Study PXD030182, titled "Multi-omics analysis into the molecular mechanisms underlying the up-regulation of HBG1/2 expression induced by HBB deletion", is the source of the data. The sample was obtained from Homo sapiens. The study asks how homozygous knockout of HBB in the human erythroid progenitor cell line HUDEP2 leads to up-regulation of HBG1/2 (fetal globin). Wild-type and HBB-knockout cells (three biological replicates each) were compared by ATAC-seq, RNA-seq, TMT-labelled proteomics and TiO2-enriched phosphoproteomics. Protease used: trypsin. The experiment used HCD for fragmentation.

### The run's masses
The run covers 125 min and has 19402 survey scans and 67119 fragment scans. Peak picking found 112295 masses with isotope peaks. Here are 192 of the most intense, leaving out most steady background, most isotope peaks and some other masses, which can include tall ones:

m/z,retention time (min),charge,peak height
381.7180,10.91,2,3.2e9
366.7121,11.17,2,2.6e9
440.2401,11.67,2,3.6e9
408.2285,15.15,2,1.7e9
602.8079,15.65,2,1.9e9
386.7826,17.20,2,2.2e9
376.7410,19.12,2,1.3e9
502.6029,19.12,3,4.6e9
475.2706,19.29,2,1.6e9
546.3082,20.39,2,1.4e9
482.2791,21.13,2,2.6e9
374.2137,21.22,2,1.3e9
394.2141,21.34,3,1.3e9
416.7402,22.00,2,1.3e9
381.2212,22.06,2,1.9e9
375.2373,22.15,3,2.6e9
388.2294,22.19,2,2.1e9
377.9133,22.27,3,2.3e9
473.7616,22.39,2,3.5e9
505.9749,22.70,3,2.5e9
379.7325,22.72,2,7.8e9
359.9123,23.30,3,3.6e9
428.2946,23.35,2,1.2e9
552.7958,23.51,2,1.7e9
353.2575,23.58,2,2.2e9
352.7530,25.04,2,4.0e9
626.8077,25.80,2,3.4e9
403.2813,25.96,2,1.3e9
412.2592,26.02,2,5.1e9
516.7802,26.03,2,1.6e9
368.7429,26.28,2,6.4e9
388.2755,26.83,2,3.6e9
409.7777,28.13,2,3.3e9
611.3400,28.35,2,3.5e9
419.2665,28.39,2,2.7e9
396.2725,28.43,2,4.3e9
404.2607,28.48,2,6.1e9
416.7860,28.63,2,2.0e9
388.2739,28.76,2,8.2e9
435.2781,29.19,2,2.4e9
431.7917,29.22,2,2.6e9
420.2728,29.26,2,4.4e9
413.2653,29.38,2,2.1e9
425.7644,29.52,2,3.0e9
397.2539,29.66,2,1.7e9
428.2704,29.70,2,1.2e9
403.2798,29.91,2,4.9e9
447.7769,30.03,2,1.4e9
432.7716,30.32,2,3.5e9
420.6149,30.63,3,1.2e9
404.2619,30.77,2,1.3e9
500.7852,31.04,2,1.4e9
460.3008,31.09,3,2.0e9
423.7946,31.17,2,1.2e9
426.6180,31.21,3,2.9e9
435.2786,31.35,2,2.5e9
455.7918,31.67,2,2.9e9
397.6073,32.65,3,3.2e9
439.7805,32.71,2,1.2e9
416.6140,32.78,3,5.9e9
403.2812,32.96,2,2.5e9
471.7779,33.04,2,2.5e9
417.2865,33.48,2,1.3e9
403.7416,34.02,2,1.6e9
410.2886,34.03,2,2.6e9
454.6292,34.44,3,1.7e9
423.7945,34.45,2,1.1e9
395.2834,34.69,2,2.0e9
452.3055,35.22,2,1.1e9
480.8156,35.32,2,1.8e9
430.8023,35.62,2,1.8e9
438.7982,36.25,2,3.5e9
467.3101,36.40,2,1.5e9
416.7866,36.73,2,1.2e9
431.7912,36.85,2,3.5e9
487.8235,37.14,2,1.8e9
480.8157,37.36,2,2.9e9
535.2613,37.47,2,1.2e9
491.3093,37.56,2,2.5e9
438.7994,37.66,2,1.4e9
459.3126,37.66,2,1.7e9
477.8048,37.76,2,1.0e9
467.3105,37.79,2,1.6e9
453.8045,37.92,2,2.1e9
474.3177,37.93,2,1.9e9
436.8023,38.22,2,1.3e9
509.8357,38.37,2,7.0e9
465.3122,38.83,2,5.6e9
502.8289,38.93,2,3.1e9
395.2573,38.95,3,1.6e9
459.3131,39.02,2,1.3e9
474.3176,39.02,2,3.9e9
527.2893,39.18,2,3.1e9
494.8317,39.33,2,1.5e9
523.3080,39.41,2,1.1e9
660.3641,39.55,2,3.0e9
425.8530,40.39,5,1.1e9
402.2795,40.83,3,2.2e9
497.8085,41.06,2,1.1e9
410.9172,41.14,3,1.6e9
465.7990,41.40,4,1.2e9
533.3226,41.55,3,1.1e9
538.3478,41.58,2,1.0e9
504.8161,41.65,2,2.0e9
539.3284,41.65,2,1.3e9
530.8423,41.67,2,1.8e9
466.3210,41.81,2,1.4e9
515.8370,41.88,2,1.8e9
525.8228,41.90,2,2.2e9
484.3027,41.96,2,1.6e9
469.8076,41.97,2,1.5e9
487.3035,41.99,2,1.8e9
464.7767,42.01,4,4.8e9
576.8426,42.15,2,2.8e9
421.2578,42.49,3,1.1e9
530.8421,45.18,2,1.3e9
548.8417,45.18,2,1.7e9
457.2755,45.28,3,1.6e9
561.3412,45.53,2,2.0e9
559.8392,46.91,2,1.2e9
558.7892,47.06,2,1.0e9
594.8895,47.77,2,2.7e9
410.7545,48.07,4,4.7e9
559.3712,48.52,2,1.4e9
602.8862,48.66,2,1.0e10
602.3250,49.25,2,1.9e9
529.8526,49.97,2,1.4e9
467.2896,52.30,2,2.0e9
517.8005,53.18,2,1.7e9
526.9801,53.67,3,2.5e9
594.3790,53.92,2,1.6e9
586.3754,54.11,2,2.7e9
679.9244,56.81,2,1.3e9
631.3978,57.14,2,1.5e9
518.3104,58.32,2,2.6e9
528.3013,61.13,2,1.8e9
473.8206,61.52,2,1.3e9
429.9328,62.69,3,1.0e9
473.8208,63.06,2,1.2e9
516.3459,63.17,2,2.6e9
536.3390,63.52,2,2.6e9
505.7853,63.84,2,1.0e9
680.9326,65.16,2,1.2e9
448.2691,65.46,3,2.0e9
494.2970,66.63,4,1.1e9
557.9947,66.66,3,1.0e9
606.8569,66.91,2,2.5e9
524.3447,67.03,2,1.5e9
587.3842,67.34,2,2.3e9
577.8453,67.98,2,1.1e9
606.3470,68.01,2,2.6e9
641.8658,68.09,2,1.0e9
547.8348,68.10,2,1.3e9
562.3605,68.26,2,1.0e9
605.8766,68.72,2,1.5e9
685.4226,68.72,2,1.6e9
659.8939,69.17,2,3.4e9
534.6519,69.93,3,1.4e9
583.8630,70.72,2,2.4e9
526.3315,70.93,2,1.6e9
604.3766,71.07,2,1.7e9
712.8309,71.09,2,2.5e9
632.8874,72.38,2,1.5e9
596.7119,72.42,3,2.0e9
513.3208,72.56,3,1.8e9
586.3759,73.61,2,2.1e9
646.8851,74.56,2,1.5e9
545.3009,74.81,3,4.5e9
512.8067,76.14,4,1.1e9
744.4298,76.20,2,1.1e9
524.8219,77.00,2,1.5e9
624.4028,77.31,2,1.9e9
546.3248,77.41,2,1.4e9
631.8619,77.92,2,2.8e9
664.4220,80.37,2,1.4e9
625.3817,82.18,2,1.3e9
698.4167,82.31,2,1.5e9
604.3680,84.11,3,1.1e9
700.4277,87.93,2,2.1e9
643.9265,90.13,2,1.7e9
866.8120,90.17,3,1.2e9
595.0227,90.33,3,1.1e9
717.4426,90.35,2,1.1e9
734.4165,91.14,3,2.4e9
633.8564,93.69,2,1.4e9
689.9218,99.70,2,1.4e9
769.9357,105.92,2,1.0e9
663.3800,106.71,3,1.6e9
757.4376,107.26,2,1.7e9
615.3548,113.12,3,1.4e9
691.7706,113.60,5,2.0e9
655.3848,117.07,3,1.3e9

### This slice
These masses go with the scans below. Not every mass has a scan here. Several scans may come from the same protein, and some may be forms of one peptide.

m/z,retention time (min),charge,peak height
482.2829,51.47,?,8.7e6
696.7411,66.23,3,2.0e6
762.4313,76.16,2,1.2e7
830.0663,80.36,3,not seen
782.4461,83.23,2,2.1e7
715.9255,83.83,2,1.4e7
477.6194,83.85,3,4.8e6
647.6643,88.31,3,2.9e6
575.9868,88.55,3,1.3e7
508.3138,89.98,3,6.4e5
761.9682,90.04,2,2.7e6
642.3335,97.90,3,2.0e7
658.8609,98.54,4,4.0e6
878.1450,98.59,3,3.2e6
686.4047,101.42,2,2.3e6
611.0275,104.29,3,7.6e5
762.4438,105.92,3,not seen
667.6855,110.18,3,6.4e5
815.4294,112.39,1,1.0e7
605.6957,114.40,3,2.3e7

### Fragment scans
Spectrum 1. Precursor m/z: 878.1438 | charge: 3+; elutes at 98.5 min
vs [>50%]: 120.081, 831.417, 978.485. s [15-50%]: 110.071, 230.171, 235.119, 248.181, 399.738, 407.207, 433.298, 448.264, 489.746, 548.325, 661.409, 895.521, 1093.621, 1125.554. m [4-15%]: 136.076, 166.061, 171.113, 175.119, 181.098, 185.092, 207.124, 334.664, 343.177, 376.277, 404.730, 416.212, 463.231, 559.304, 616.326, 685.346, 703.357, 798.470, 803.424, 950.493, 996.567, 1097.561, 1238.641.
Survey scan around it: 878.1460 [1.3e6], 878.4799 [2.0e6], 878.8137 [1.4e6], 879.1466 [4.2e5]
Peptide matches:
* [+229.1629]-NTNGSQFFITTVPTPHLDGK[+229.1629] 99%
Explained peaks: 110.07 H immonium, 120.08 F immonium, 207.12 int(PH-CO), 230.17 tag ion, 235.12 int(PH), 376.28 y1, 399.74 y5^2, 433.30 y2, 448.26 y6^2, 463.23 int(PHLD), 548.33 y3, 559.30 b3, 616.33 b4, 661.41 y4, 685.35 b5-H2O, 703.36 b5, 798.47 y5, 803.42 a6, 831.42 b6, 895.52 y6, 950.49 a7, 978.49 b7, 996.57 y7, 1093.62 y8, 1097.56 a8, 1125.55 b8, 1238.64 b9

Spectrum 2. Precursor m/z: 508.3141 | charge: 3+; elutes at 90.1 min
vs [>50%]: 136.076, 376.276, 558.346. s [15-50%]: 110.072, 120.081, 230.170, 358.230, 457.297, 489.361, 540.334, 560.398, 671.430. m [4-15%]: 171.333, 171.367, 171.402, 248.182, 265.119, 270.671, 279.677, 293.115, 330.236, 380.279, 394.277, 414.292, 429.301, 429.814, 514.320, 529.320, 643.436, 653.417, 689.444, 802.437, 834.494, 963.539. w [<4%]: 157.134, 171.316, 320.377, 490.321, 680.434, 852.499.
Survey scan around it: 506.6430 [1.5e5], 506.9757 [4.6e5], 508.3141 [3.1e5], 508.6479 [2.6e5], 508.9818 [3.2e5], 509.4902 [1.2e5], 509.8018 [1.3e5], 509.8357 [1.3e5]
Peptide matches:
* [+229.1629]-QVTLYEALK[+229.1629] 99%
Explained peaks: 136.08 Y immonium, 230.17 tag ion, 265.12 int(YE-CO), 293.12 int(YE), 330.24 a1, 358.23 b1, 376.28 y1, 429.30 a2, 457.30 b2, 489.36 y2, 540.33 b3-H2O, 558.35 b3, 560.40 y3, 643.44 a4, 653.42 b4-H2O, 671.43 b4, 689.44 y4, 834.49 b5, 852.50 y5, 963.54 b6

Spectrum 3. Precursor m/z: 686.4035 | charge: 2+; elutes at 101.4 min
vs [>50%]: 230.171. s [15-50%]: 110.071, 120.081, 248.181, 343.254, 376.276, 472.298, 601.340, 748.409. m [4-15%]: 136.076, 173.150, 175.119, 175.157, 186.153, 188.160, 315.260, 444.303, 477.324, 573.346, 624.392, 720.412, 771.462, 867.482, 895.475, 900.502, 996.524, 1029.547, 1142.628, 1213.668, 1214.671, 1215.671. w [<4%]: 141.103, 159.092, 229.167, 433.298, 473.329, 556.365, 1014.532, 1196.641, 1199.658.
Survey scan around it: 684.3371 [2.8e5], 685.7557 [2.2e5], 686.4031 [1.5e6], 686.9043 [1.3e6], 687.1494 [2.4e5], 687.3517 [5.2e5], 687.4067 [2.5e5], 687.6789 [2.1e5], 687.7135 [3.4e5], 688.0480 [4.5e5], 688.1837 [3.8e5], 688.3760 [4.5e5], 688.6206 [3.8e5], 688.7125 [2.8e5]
Peptide matches:
* [+229.1629]-LEEFFTK[+229.1629] 85%
* [+229.1629]-IEEFFTK[+229.1629] 10%
I/L variants: identical fragment masses.
Explained peaks (first sequence): 120.08 F immonium, 230.17 tag ion, 315.26 a1, 343.25 b1, 376.28 y1, 444.30 a2, 472.30 b2, 477.32 y2, 573.35 a3, 601.34 b3, 624.39 y3, 720.41 a4, 748.41 b4, 771.46 y4, 867.48 a5, 895.48 b5, 900.50 y5, 996.52 b6, 1029.55 y6

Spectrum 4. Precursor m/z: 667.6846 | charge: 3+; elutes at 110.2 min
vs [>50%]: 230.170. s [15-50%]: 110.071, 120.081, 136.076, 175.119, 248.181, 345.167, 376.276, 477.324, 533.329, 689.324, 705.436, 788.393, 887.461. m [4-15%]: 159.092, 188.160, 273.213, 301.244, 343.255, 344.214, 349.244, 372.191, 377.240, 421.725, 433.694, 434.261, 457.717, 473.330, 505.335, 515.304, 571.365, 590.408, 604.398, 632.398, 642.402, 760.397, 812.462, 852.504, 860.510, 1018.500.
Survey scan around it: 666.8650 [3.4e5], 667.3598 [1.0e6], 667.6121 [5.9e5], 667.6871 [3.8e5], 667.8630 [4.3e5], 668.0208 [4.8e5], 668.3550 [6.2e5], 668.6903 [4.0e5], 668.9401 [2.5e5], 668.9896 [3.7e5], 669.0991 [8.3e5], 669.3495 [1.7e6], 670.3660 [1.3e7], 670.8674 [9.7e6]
Peptide matches:
* [+229.1629]-NC[+71.0371]NGVVMMFDITK[+229.1629] 90%
Explained peaks: 120.08 F immonium, 230.17 tag ion, 344.21 b1, 376.28 y1, 477.32 y2, 590.41 y3, 689.32 b4, 705.44 y4, 760.40 a5, 788.39 b5, 852.50 y5, 887.46 b6, 1018.50 b7

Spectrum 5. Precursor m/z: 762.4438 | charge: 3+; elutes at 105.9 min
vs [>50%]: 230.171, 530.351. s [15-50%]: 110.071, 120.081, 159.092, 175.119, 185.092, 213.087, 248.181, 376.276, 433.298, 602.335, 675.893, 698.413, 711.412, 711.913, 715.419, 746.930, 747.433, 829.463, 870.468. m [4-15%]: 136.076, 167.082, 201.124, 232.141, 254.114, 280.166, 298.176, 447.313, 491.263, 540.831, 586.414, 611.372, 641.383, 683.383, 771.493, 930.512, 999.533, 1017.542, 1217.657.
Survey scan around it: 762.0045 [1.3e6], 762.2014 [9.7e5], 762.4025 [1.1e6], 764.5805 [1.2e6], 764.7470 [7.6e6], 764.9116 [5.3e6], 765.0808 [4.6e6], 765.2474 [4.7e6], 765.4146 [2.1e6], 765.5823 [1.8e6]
Peptide matches:
* [+229.1629]-SGLDLNTSLSPSLLQPGK[+229.1629] 99%
Explained peaks: 230.17 tag ion, 280.17 int(LSP-H2O), 298.18 int(LSP), 376.28 y1, 433.30 y2, 530.35 y3, 602.34 b4, 641.38 y4-NH3, 715.42 b5, 771.49 y5, 829.46 b6, 930.51 b7, 999.53 b8-H2O, 1017.54 b8, 1217.66 b10

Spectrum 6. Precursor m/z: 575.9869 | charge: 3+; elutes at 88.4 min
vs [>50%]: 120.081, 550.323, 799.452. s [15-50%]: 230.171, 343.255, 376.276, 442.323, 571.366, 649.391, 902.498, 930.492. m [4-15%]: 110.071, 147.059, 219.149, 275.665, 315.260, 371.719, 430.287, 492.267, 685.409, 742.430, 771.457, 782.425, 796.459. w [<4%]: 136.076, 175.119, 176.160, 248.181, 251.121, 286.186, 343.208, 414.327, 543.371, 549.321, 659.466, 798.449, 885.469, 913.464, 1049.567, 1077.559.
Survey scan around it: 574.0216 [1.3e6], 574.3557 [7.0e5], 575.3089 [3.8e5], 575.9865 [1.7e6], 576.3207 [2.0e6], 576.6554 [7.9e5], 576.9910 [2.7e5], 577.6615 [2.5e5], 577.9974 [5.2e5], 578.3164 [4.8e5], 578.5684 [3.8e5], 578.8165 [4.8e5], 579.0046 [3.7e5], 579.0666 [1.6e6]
Peptide matches:
* [+229.1629]-LVENGGMFVC[+71.0371]K[+229.1629] 90%
Explained peaks: 120.08 F immonium, 230.17 tag ion, 275.67 y2^2, 315.26 a1, 343.26 b1, 376.28 y1, 414.33 a2, 442.32 b2, 543.37 a3, 550.32 y2, 571.37 b3, 649.39 y3, 685.41 b4, 742.43 b5, 771.46 a6, 782.43 b6-NH3, 796.46 y4, 799.45 b6, 902.50 a7, 913.46 b7-NH3, 930.49 b7, 1049.57 a8, 1077.56 b8

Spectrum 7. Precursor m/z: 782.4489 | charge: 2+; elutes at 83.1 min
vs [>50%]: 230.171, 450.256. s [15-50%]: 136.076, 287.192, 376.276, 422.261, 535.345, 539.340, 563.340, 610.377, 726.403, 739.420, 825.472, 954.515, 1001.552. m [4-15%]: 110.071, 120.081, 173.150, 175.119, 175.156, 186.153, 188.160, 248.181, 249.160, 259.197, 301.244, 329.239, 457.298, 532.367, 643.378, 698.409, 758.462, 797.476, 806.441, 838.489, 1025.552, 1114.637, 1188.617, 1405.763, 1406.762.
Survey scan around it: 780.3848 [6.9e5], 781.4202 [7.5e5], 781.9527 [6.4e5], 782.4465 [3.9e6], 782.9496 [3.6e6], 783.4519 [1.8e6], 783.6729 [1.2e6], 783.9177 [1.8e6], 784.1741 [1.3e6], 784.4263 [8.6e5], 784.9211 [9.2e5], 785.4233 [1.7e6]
Peptide matches:
* [+229.1629]-GYIYVEAYK[+229.1629] 99%
Explained peaks: 136.08 Y immonium, 230.17 tag ion, 259.20 a1, 287.19 b1, 376.28 y1, 422.26 a2, 450.26 b2, 535.35 a3, 539.34 y2, 563.34 b3, 610.38 y3, 698.41 a4, 726.40 b4, 739.42 y4, 797.48 a5, 825.47 b5, 838.49 y5, 954.52 b6, 1001.55 y6, 1025.55 b7, 1114.64 y7, 1188.62 b8

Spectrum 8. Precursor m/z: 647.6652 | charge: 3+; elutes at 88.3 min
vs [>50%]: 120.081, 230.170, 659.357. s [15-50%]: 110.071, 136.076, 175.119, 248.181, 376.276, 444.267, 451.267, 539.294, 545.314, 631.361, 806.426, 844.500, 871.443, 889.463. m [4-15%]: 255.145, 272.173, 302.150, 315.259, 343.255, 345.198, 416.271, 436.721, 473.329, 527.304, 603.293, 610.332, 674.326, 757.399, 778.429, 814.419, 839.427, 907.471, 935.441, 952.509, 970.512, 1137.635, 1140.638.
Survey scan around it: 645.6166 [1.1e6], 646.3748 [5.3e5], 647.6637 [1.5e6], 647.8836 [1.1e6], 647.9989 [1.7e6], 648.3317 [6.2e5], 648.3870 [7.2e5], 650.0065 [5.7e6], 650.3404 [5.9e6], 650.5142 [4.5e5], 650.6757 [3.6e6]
Peptide matches:
* [+229.1629]-DVTNFTVGGFAPM[+15.9949]SPR 99%
Explained peaks: 120.08 F immonium, 175.12 y1, 230.17 tag ion, 255.15 y2-NH3, 272.17 y2, 302.15 y5^2, 345.20 b1, 416.27 a2, 444.27 b2, 527.30 b3-H2O, 539.29 y5-CH4SO, 545.31 b3, 603.29 y5, 610.33 y6-CH4SO, 631.36 a4, 659.36 b4, 674.33 y6, 757.40 y7-CH4SO, 778.43 a5, 806.43 b5, 814.42 y8-CH4SO, 871.44 y9-CH4SO, 889.46 b6-H2O, 907.47 b6, 935.44 y9, 970.51 y10-CH4SO
Looks chimeric with: [+229.1629]-LISSVDYLR, charge 2, m/z 647.88; its peaks: 451.27 y3, 839.43 y7, 844.50 b6, 952.51 y8

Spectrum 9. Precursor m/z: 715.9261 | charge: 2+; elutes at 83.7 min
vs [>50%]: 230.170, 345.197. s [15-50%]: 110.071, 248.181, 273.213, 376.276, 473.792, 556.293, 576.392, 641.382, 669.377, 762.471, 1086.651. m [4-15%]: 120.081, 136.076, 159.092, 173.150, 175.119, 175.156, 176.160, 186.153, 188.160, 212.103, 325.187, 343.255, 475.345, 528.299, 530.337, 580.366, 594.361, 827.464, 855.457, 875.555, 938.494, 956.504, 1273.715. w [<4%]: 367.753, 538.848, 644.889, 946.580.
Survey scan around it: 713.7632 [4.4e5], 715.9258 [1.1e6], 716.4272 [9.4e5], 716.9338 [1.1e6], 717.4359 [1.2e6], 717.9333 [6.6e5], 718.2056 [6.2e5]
Peptide matches:
* [+229.1629]-DPNLWTVK[+229.1629] 99%
Explained peaks: 159.09 W immonium, 212.10 int(PN), 230.17 tag ion, 325.19 int(PNL), 345.20 b1, 376.28 y1, 475.35 y2, 528.30 a3, 556.29 b3, 576.39 y3, 641.38 a4, 669.38 b4, 762.47 y4, 827.46 a5, 855.46 b5, 875.56 y5, 938.49 b6-H2O, 956.50 b6, 1086.65 y7

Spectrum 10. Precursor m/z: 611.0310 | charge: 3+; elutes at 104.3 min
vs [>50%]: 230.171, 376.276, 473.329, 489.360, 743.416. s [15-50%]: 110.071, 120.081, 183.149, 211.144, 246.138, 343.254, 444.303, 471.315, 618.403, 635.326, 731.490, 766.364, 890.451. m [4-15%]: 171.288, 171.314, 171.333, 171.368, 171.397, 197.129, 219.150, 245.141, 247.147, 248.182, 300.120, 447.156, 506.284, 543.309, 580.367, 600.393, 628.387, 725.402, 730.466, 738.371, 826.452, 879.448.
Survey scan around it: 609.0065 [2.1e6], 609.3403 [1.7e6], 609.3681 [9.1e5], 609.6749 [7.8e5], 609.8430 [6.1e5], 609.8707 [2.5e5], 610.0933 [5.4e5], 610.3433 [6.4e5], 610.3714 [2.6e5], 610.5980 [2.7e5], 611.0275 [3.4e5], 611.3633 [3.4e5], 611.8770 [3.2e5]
Peptide matches:
* [+229.1629]-LTPSDM[+15.9949]PLLELK[+229.1629] 90%
Explained peaks: 183.15 int(PL-CO), 211.14 int(PL), 230.17 tag ion, 300.12 int(PSD), 343.25 b1, 376.28 y1, 444.30 b2, 447.16 int(PSDM[+15.9949]), 471.32 y6^2, 489.36 y2, 600.39 y3-H2O, 618.40 y3, 628.39 b4, 725.40 b5-H2O, 731.49 y4, 743.42 b5, 826.45 b6-CH4SO, 890.45 b6

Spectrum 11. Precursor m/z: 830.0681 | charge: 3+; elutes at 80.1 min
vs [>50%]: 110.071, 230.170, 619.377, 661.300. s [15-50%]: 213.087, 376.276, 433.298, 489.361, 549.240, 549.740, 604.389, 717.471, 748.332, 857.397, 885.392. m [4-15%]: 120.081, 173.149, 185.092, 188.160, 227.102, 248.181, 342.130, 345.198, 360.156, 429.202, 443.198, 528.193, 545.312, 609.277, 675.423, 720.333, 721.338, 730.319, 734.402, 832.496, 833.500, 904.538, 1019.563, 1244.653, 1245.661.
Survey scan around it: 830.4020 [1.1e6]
Peptide matches:
* [+229.1629]-DGSGDSHPDFPEDADIDLK[+229.1629] 99%
Explained peaks: 110.07 H immonium, 120.08 F immonium, 185.09 int(PD-CO), 213.09 int(PD), 227.10 int(PE), 230.17 tag ion, 342.13 int(PED), 345.20 b1, 360.16 int(PDF), 376.28 y1, 443.20 b7^2, 489.36 y2, 528.19 int(PEDAD), 549.24 b9^2, 549.74 b9^2 13C, 604.39 y3, 661.30 b5, 717.47 y4, 720.33 a6, 730.32 b6-H2O, 748.33 b6, 832.50 y5, 833.50 y5 13C, 857.40 a7, 885.39 b7, 1244.65 y9, 1245.66 y9 13C

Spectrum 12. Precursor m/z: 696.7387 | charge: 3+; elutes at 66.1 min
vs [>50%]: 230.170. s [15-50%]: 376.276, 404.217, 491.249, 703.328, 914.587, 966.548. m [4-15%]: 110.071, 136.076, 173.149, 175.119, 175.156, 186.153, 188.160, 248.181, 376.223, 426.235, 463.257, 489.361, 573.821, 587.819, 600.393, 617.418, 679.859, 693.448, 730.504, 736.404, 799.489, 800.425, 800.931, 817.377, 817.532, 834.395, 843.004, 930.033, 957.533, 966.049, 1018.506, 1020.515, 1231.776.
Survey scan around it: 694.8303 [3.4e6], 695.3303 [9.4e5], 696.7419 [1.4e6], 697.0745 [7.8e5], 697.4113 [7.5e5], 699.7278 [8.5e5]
Peptide matches:
* [+229.1629]-C[+71.0371]SPDNK[+229.1629]PSLQIK[+229.1629] 90%
Explained peaks: 230.17 tag ion, 376.22 a1, 376.28 y1, 404.22 b1, 426.24 int(PSLQ), 463.26 a2, 489.36 y2, 491.25 b2, 587.82 b6^2, 600.39 y3-NH3, 617.42 y3, 679.86 b8^2, 693.45 y8^2, 703.33 b4, 730.50 y4, 736.40 b9^2, 799.49 y10^2, 800.43 b10^2, 800.93 b10^2 13C, 817.38 b5, 817.53 y5, 843.00 y11^2, 914.59 y6

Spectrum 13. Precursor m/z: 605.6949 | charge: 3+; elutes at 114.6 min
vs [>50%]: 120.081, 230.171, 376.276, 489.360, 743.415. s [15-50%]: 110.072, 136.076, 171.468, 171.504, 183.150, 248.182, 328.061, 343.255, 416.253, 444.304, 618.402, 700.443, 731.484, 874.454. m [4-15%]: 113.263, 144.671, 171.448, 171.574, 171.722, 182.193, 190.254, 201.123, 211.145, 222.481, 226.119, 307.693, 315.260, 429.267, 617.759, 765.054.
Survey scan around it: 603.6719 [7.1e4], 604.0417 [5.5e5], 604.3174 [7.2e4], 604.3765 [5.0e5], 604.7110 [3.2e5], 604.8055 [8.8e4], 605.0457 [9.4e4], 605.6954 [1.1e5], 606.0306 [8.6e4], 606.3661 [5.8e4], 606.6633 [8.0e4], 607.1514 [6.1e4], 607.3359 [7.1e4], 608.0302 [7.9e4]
Compared with scan 10, this peptide measures about 16.01 Da lighter. The peaks in common include that scan's b1, b2, b5, y1, y2, y3 and y4. Moved by the same mass: that scan's b6 to 874.45.
Peptide matches:
* [+229.1629]-LTPSDMPLLELK[+229.1629] 99%
Explained peaks: 183.15 int(PL-CO), 211.15 int(PL), 230.17 tag ion, 315.26 a1, 343.26 b1, 376.28 y1, 444.30 b2, 489.36 y2, 618.40 y3, 731.48 y4, 743.42 b5, 874.45 b6

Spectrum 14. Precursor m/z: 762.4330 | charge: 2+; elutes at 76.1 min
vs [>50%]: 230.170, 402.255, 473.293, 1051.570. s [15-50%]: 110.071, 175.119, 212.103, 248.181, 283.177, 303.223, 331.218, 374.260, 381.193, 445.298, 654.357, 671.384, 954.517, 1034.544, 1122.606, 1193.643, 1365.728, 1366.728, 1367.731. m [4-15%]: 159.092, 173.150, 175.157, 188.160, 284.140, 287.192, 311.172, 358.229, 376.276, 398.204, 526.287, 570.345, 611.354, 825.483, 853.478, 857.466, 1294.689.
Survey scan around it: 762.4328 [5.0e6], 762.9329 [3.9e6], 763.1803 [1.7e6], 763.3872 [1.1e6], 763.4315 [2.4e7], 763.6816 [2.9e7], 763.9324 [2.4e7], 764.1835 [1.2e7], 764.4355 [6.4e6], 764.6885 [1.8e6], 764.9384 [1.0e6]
Peptide matches:
* [+229.1629]-TAAPPWPGGVSVR 99%
Explained peaks: 159.09 W immonium, 175.12 y1, 212.10 int(PGG), 230.17 tag ion, 284.14 int(PW), 303.22 a1, 311.17 int(PGGV), 331.22 b1, 374.26 a2, 381.19 int(PPW), 398.20 int(PGGVS), 402.26 b2, 445.30 a3, 473.29 b3, 526.29 y10^2, 570.35 b4, 654.36 y7-NH3, 671.38 y7, 825.48 a6, 853.48 b6, 857.47 y8, 954.52 y9, 1034.54 y10-NH3, 1051.57 y10, 1122.61 y11, 1193.64 y12

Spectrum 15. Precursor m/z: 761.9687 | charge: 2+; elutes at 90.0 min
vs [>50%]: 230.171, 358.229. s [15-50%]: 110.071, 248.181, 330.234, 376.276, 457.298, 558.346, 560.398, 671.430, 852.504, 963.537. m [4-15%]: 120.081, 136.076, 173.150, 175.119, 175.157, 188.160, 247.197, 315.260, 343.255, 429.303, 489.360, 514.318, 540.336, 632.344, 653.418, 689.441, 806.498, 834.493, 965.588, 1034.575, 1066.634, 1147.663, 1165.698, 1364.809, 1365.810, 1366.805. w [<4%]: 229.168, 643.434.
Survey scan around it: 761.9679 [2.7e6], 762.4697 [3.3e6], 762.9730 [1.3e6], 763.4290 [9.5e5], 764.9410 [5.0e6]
Same neutral mass as scan 2, in a different charge state and at about the same time. Recurring here: scan 2's b4, b5, b6, y1, y2, y3, y4 and y5.
Peptide matches:
* [+229.1629]-QVTLYEALK[+229.1629] 99%
Explained peaks: 136.08 Y immonium, 230.17 tag ion, 330.23 a1, 358.23 b1, 376.28 y1, 429.30 a2, 457.30 b2, 489.36 y2, 540.34 b3-H2O, 558.35 b3, 560.40 y3, 643.43 a4, 653.42 b4-H2O, 671.43 b4, 689.44 y4, 806.50 a5, 834.49 b5, 852.50 y5, 963.54 b6, 965.59 y6, 1034.58 b7, 1066.63 y7, 1147.66 b8, 1165.70 y8

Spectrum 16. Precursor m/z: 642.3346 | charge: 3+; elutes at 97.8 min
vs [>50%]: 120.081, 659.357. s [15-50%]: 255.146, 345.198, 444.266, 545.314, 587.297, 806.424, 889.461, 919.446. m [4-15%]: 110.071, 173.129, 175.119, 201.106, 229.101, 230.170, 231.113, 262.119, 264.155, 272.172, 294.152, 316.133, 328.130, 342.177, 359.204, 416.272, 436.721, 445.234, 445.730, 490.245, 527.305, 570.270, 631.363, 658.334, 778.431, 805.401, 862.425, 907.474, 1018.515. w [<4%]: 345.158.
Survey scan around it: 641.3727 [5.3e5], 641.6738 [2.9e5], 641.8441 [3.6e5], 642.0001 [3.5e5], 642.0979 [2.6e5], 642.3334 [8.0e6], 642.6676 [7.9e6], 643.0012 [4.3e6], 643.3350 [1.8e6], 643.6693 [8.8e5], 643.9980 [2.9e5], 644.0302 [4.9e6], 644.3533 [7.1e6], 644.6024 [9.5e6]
Relative to scan 8, the neutral mass is about 15.99 Da lighter. Shared peaks include scan 8's b1, b2, b3, b4, b5, b6, y1 and y2. Moved by the same mass, divided by the ion's charge: scan 8's y5 to 587.30, y5^2 to 294.15, y6 to 658.33, y9 to 919.45.
Peptide matches:
* [+229.1629]-DVTNFTVGGFAPMSPR 99%
Explained peaks: 120.08 F immonium, 175.12 y1, 201.11 int(PM-CO), 229.10 int(PM), 230.17 tag ion, 255.15 y2-NH3, 262.12 int(NF), 272.17 y2, 294.15 y5^2, 316.13 int(PMS), 342.18 y3-NH3, 345.20 b1, 359.20 y3, 416.27 a2, 444.27 b2, 490.25 y4, 527.31 b3-H2O, 545.31 b3, 570.27 y5-NH3, 587.30 y5, 631.36 a4, 658.33 y6, 659.36 b4, 778.43 a5, 805.40 y7, 806.42 b5, 862.43 y8, 889.46 b6-H2O, 907.47 b6, 919.45 y9, 1018.52 y10

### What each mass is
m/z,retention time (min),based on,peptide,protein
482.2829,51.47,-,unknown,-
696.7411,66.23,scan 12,[+229.1629]-C[+71.0371]SPDNK[+229.1629]PSLQIK[+229.1629],RBBP8
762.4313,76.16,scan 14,[+229.1629]-TAAPPWPGGVSVR,RABL6
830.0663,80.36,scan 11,[+229.1629]-DGSGDSHPDFPEDADIDLK[+229.1629],PPID
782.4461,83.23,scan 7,[+229.1629]-GYIYVEAYK[+229.1629],SUPT5H
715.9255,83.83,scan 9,[+229.1629]-DPNLWTVK[+229.1629],SUPT5H
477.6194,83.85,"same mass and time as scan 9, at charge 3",[+229.1629]-DPNLWTVK[+229.1629],SUPT5H
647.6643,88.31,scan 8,[+229.1629]-DVTNFTVGGFAPM[+15.9949]SPR,SUPT5H
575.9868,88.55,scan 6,[+229.1629]-LVENGGMFVC[+71.0371]K[+229.1629],SUPT5H
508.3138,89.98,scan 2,[+229.1629]-QVTLYEALK[+229.1629],RBBP8
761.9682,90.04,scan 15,[+229.1629]-QVTLYEALK[+229.1629],RBBP8
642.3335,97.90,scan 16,[+229.1629]-DVTNFTVGGFAPMSPR,SUPT5H
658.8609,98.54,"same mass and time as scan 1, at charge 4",[+229.1629]-NTNGSQFFITTVPTPHLDGK[+229.1629],PPID
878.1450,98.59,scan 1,[+229.1629]-NTNGSQFFITTVPTPHLDGK[+229.1629],PPID
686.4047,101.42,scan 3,[+229.1629]-LEEFFTK[+229.1629],RBBP8 (or a close relative)
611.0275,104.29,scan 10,[+229.1629]-LTPSDM[+15.9949]PLLELK[+229.1629],ASCC2
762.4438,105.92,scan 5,[+229.1629]-SGLDLNTSLSPSLLQPGK[+229.1629],RBBP8
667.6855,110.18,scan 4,[+229.1629]-NC[+71.0371]NGVVMMFDITK[+229.1629],RABL6
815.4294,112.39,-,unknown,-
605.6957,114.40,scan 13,[+229.1629]-LTPSDMPLLELK[+229.1629],ASCC2

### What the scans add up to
- Scans 1 and 11: 2 peptides of Peptidyl-prolyl cis-trans isomerase D (PPID, Q08752). These scans cover residues 126-145 and 196-214 of its 370 residues.
- Scans 2, 3, 5, 12 and 15: 4 peptides of DNA endonuclease RBBP8 (RBBP8, Q99708). These scans cover residues 56-62, 338-355, 518-526 and 567-578 of its 897 residues. 1 of the peptides could also come from a close relative.
- Scans 4 and 14: 2 peptides of Rab-like protein 6 (RABL6, Q3YEC7). These scans cover residues 139-151 and 515-527 of its 729 residues.
- Scans 6, 7, 8, 9 and 16: 4 peptides of Transcription elongation factor SPT5 (SUPT5H, O00267). These scans cover residues 176-183, 223-231, 629-639 and 653-668 of its 1087 residues.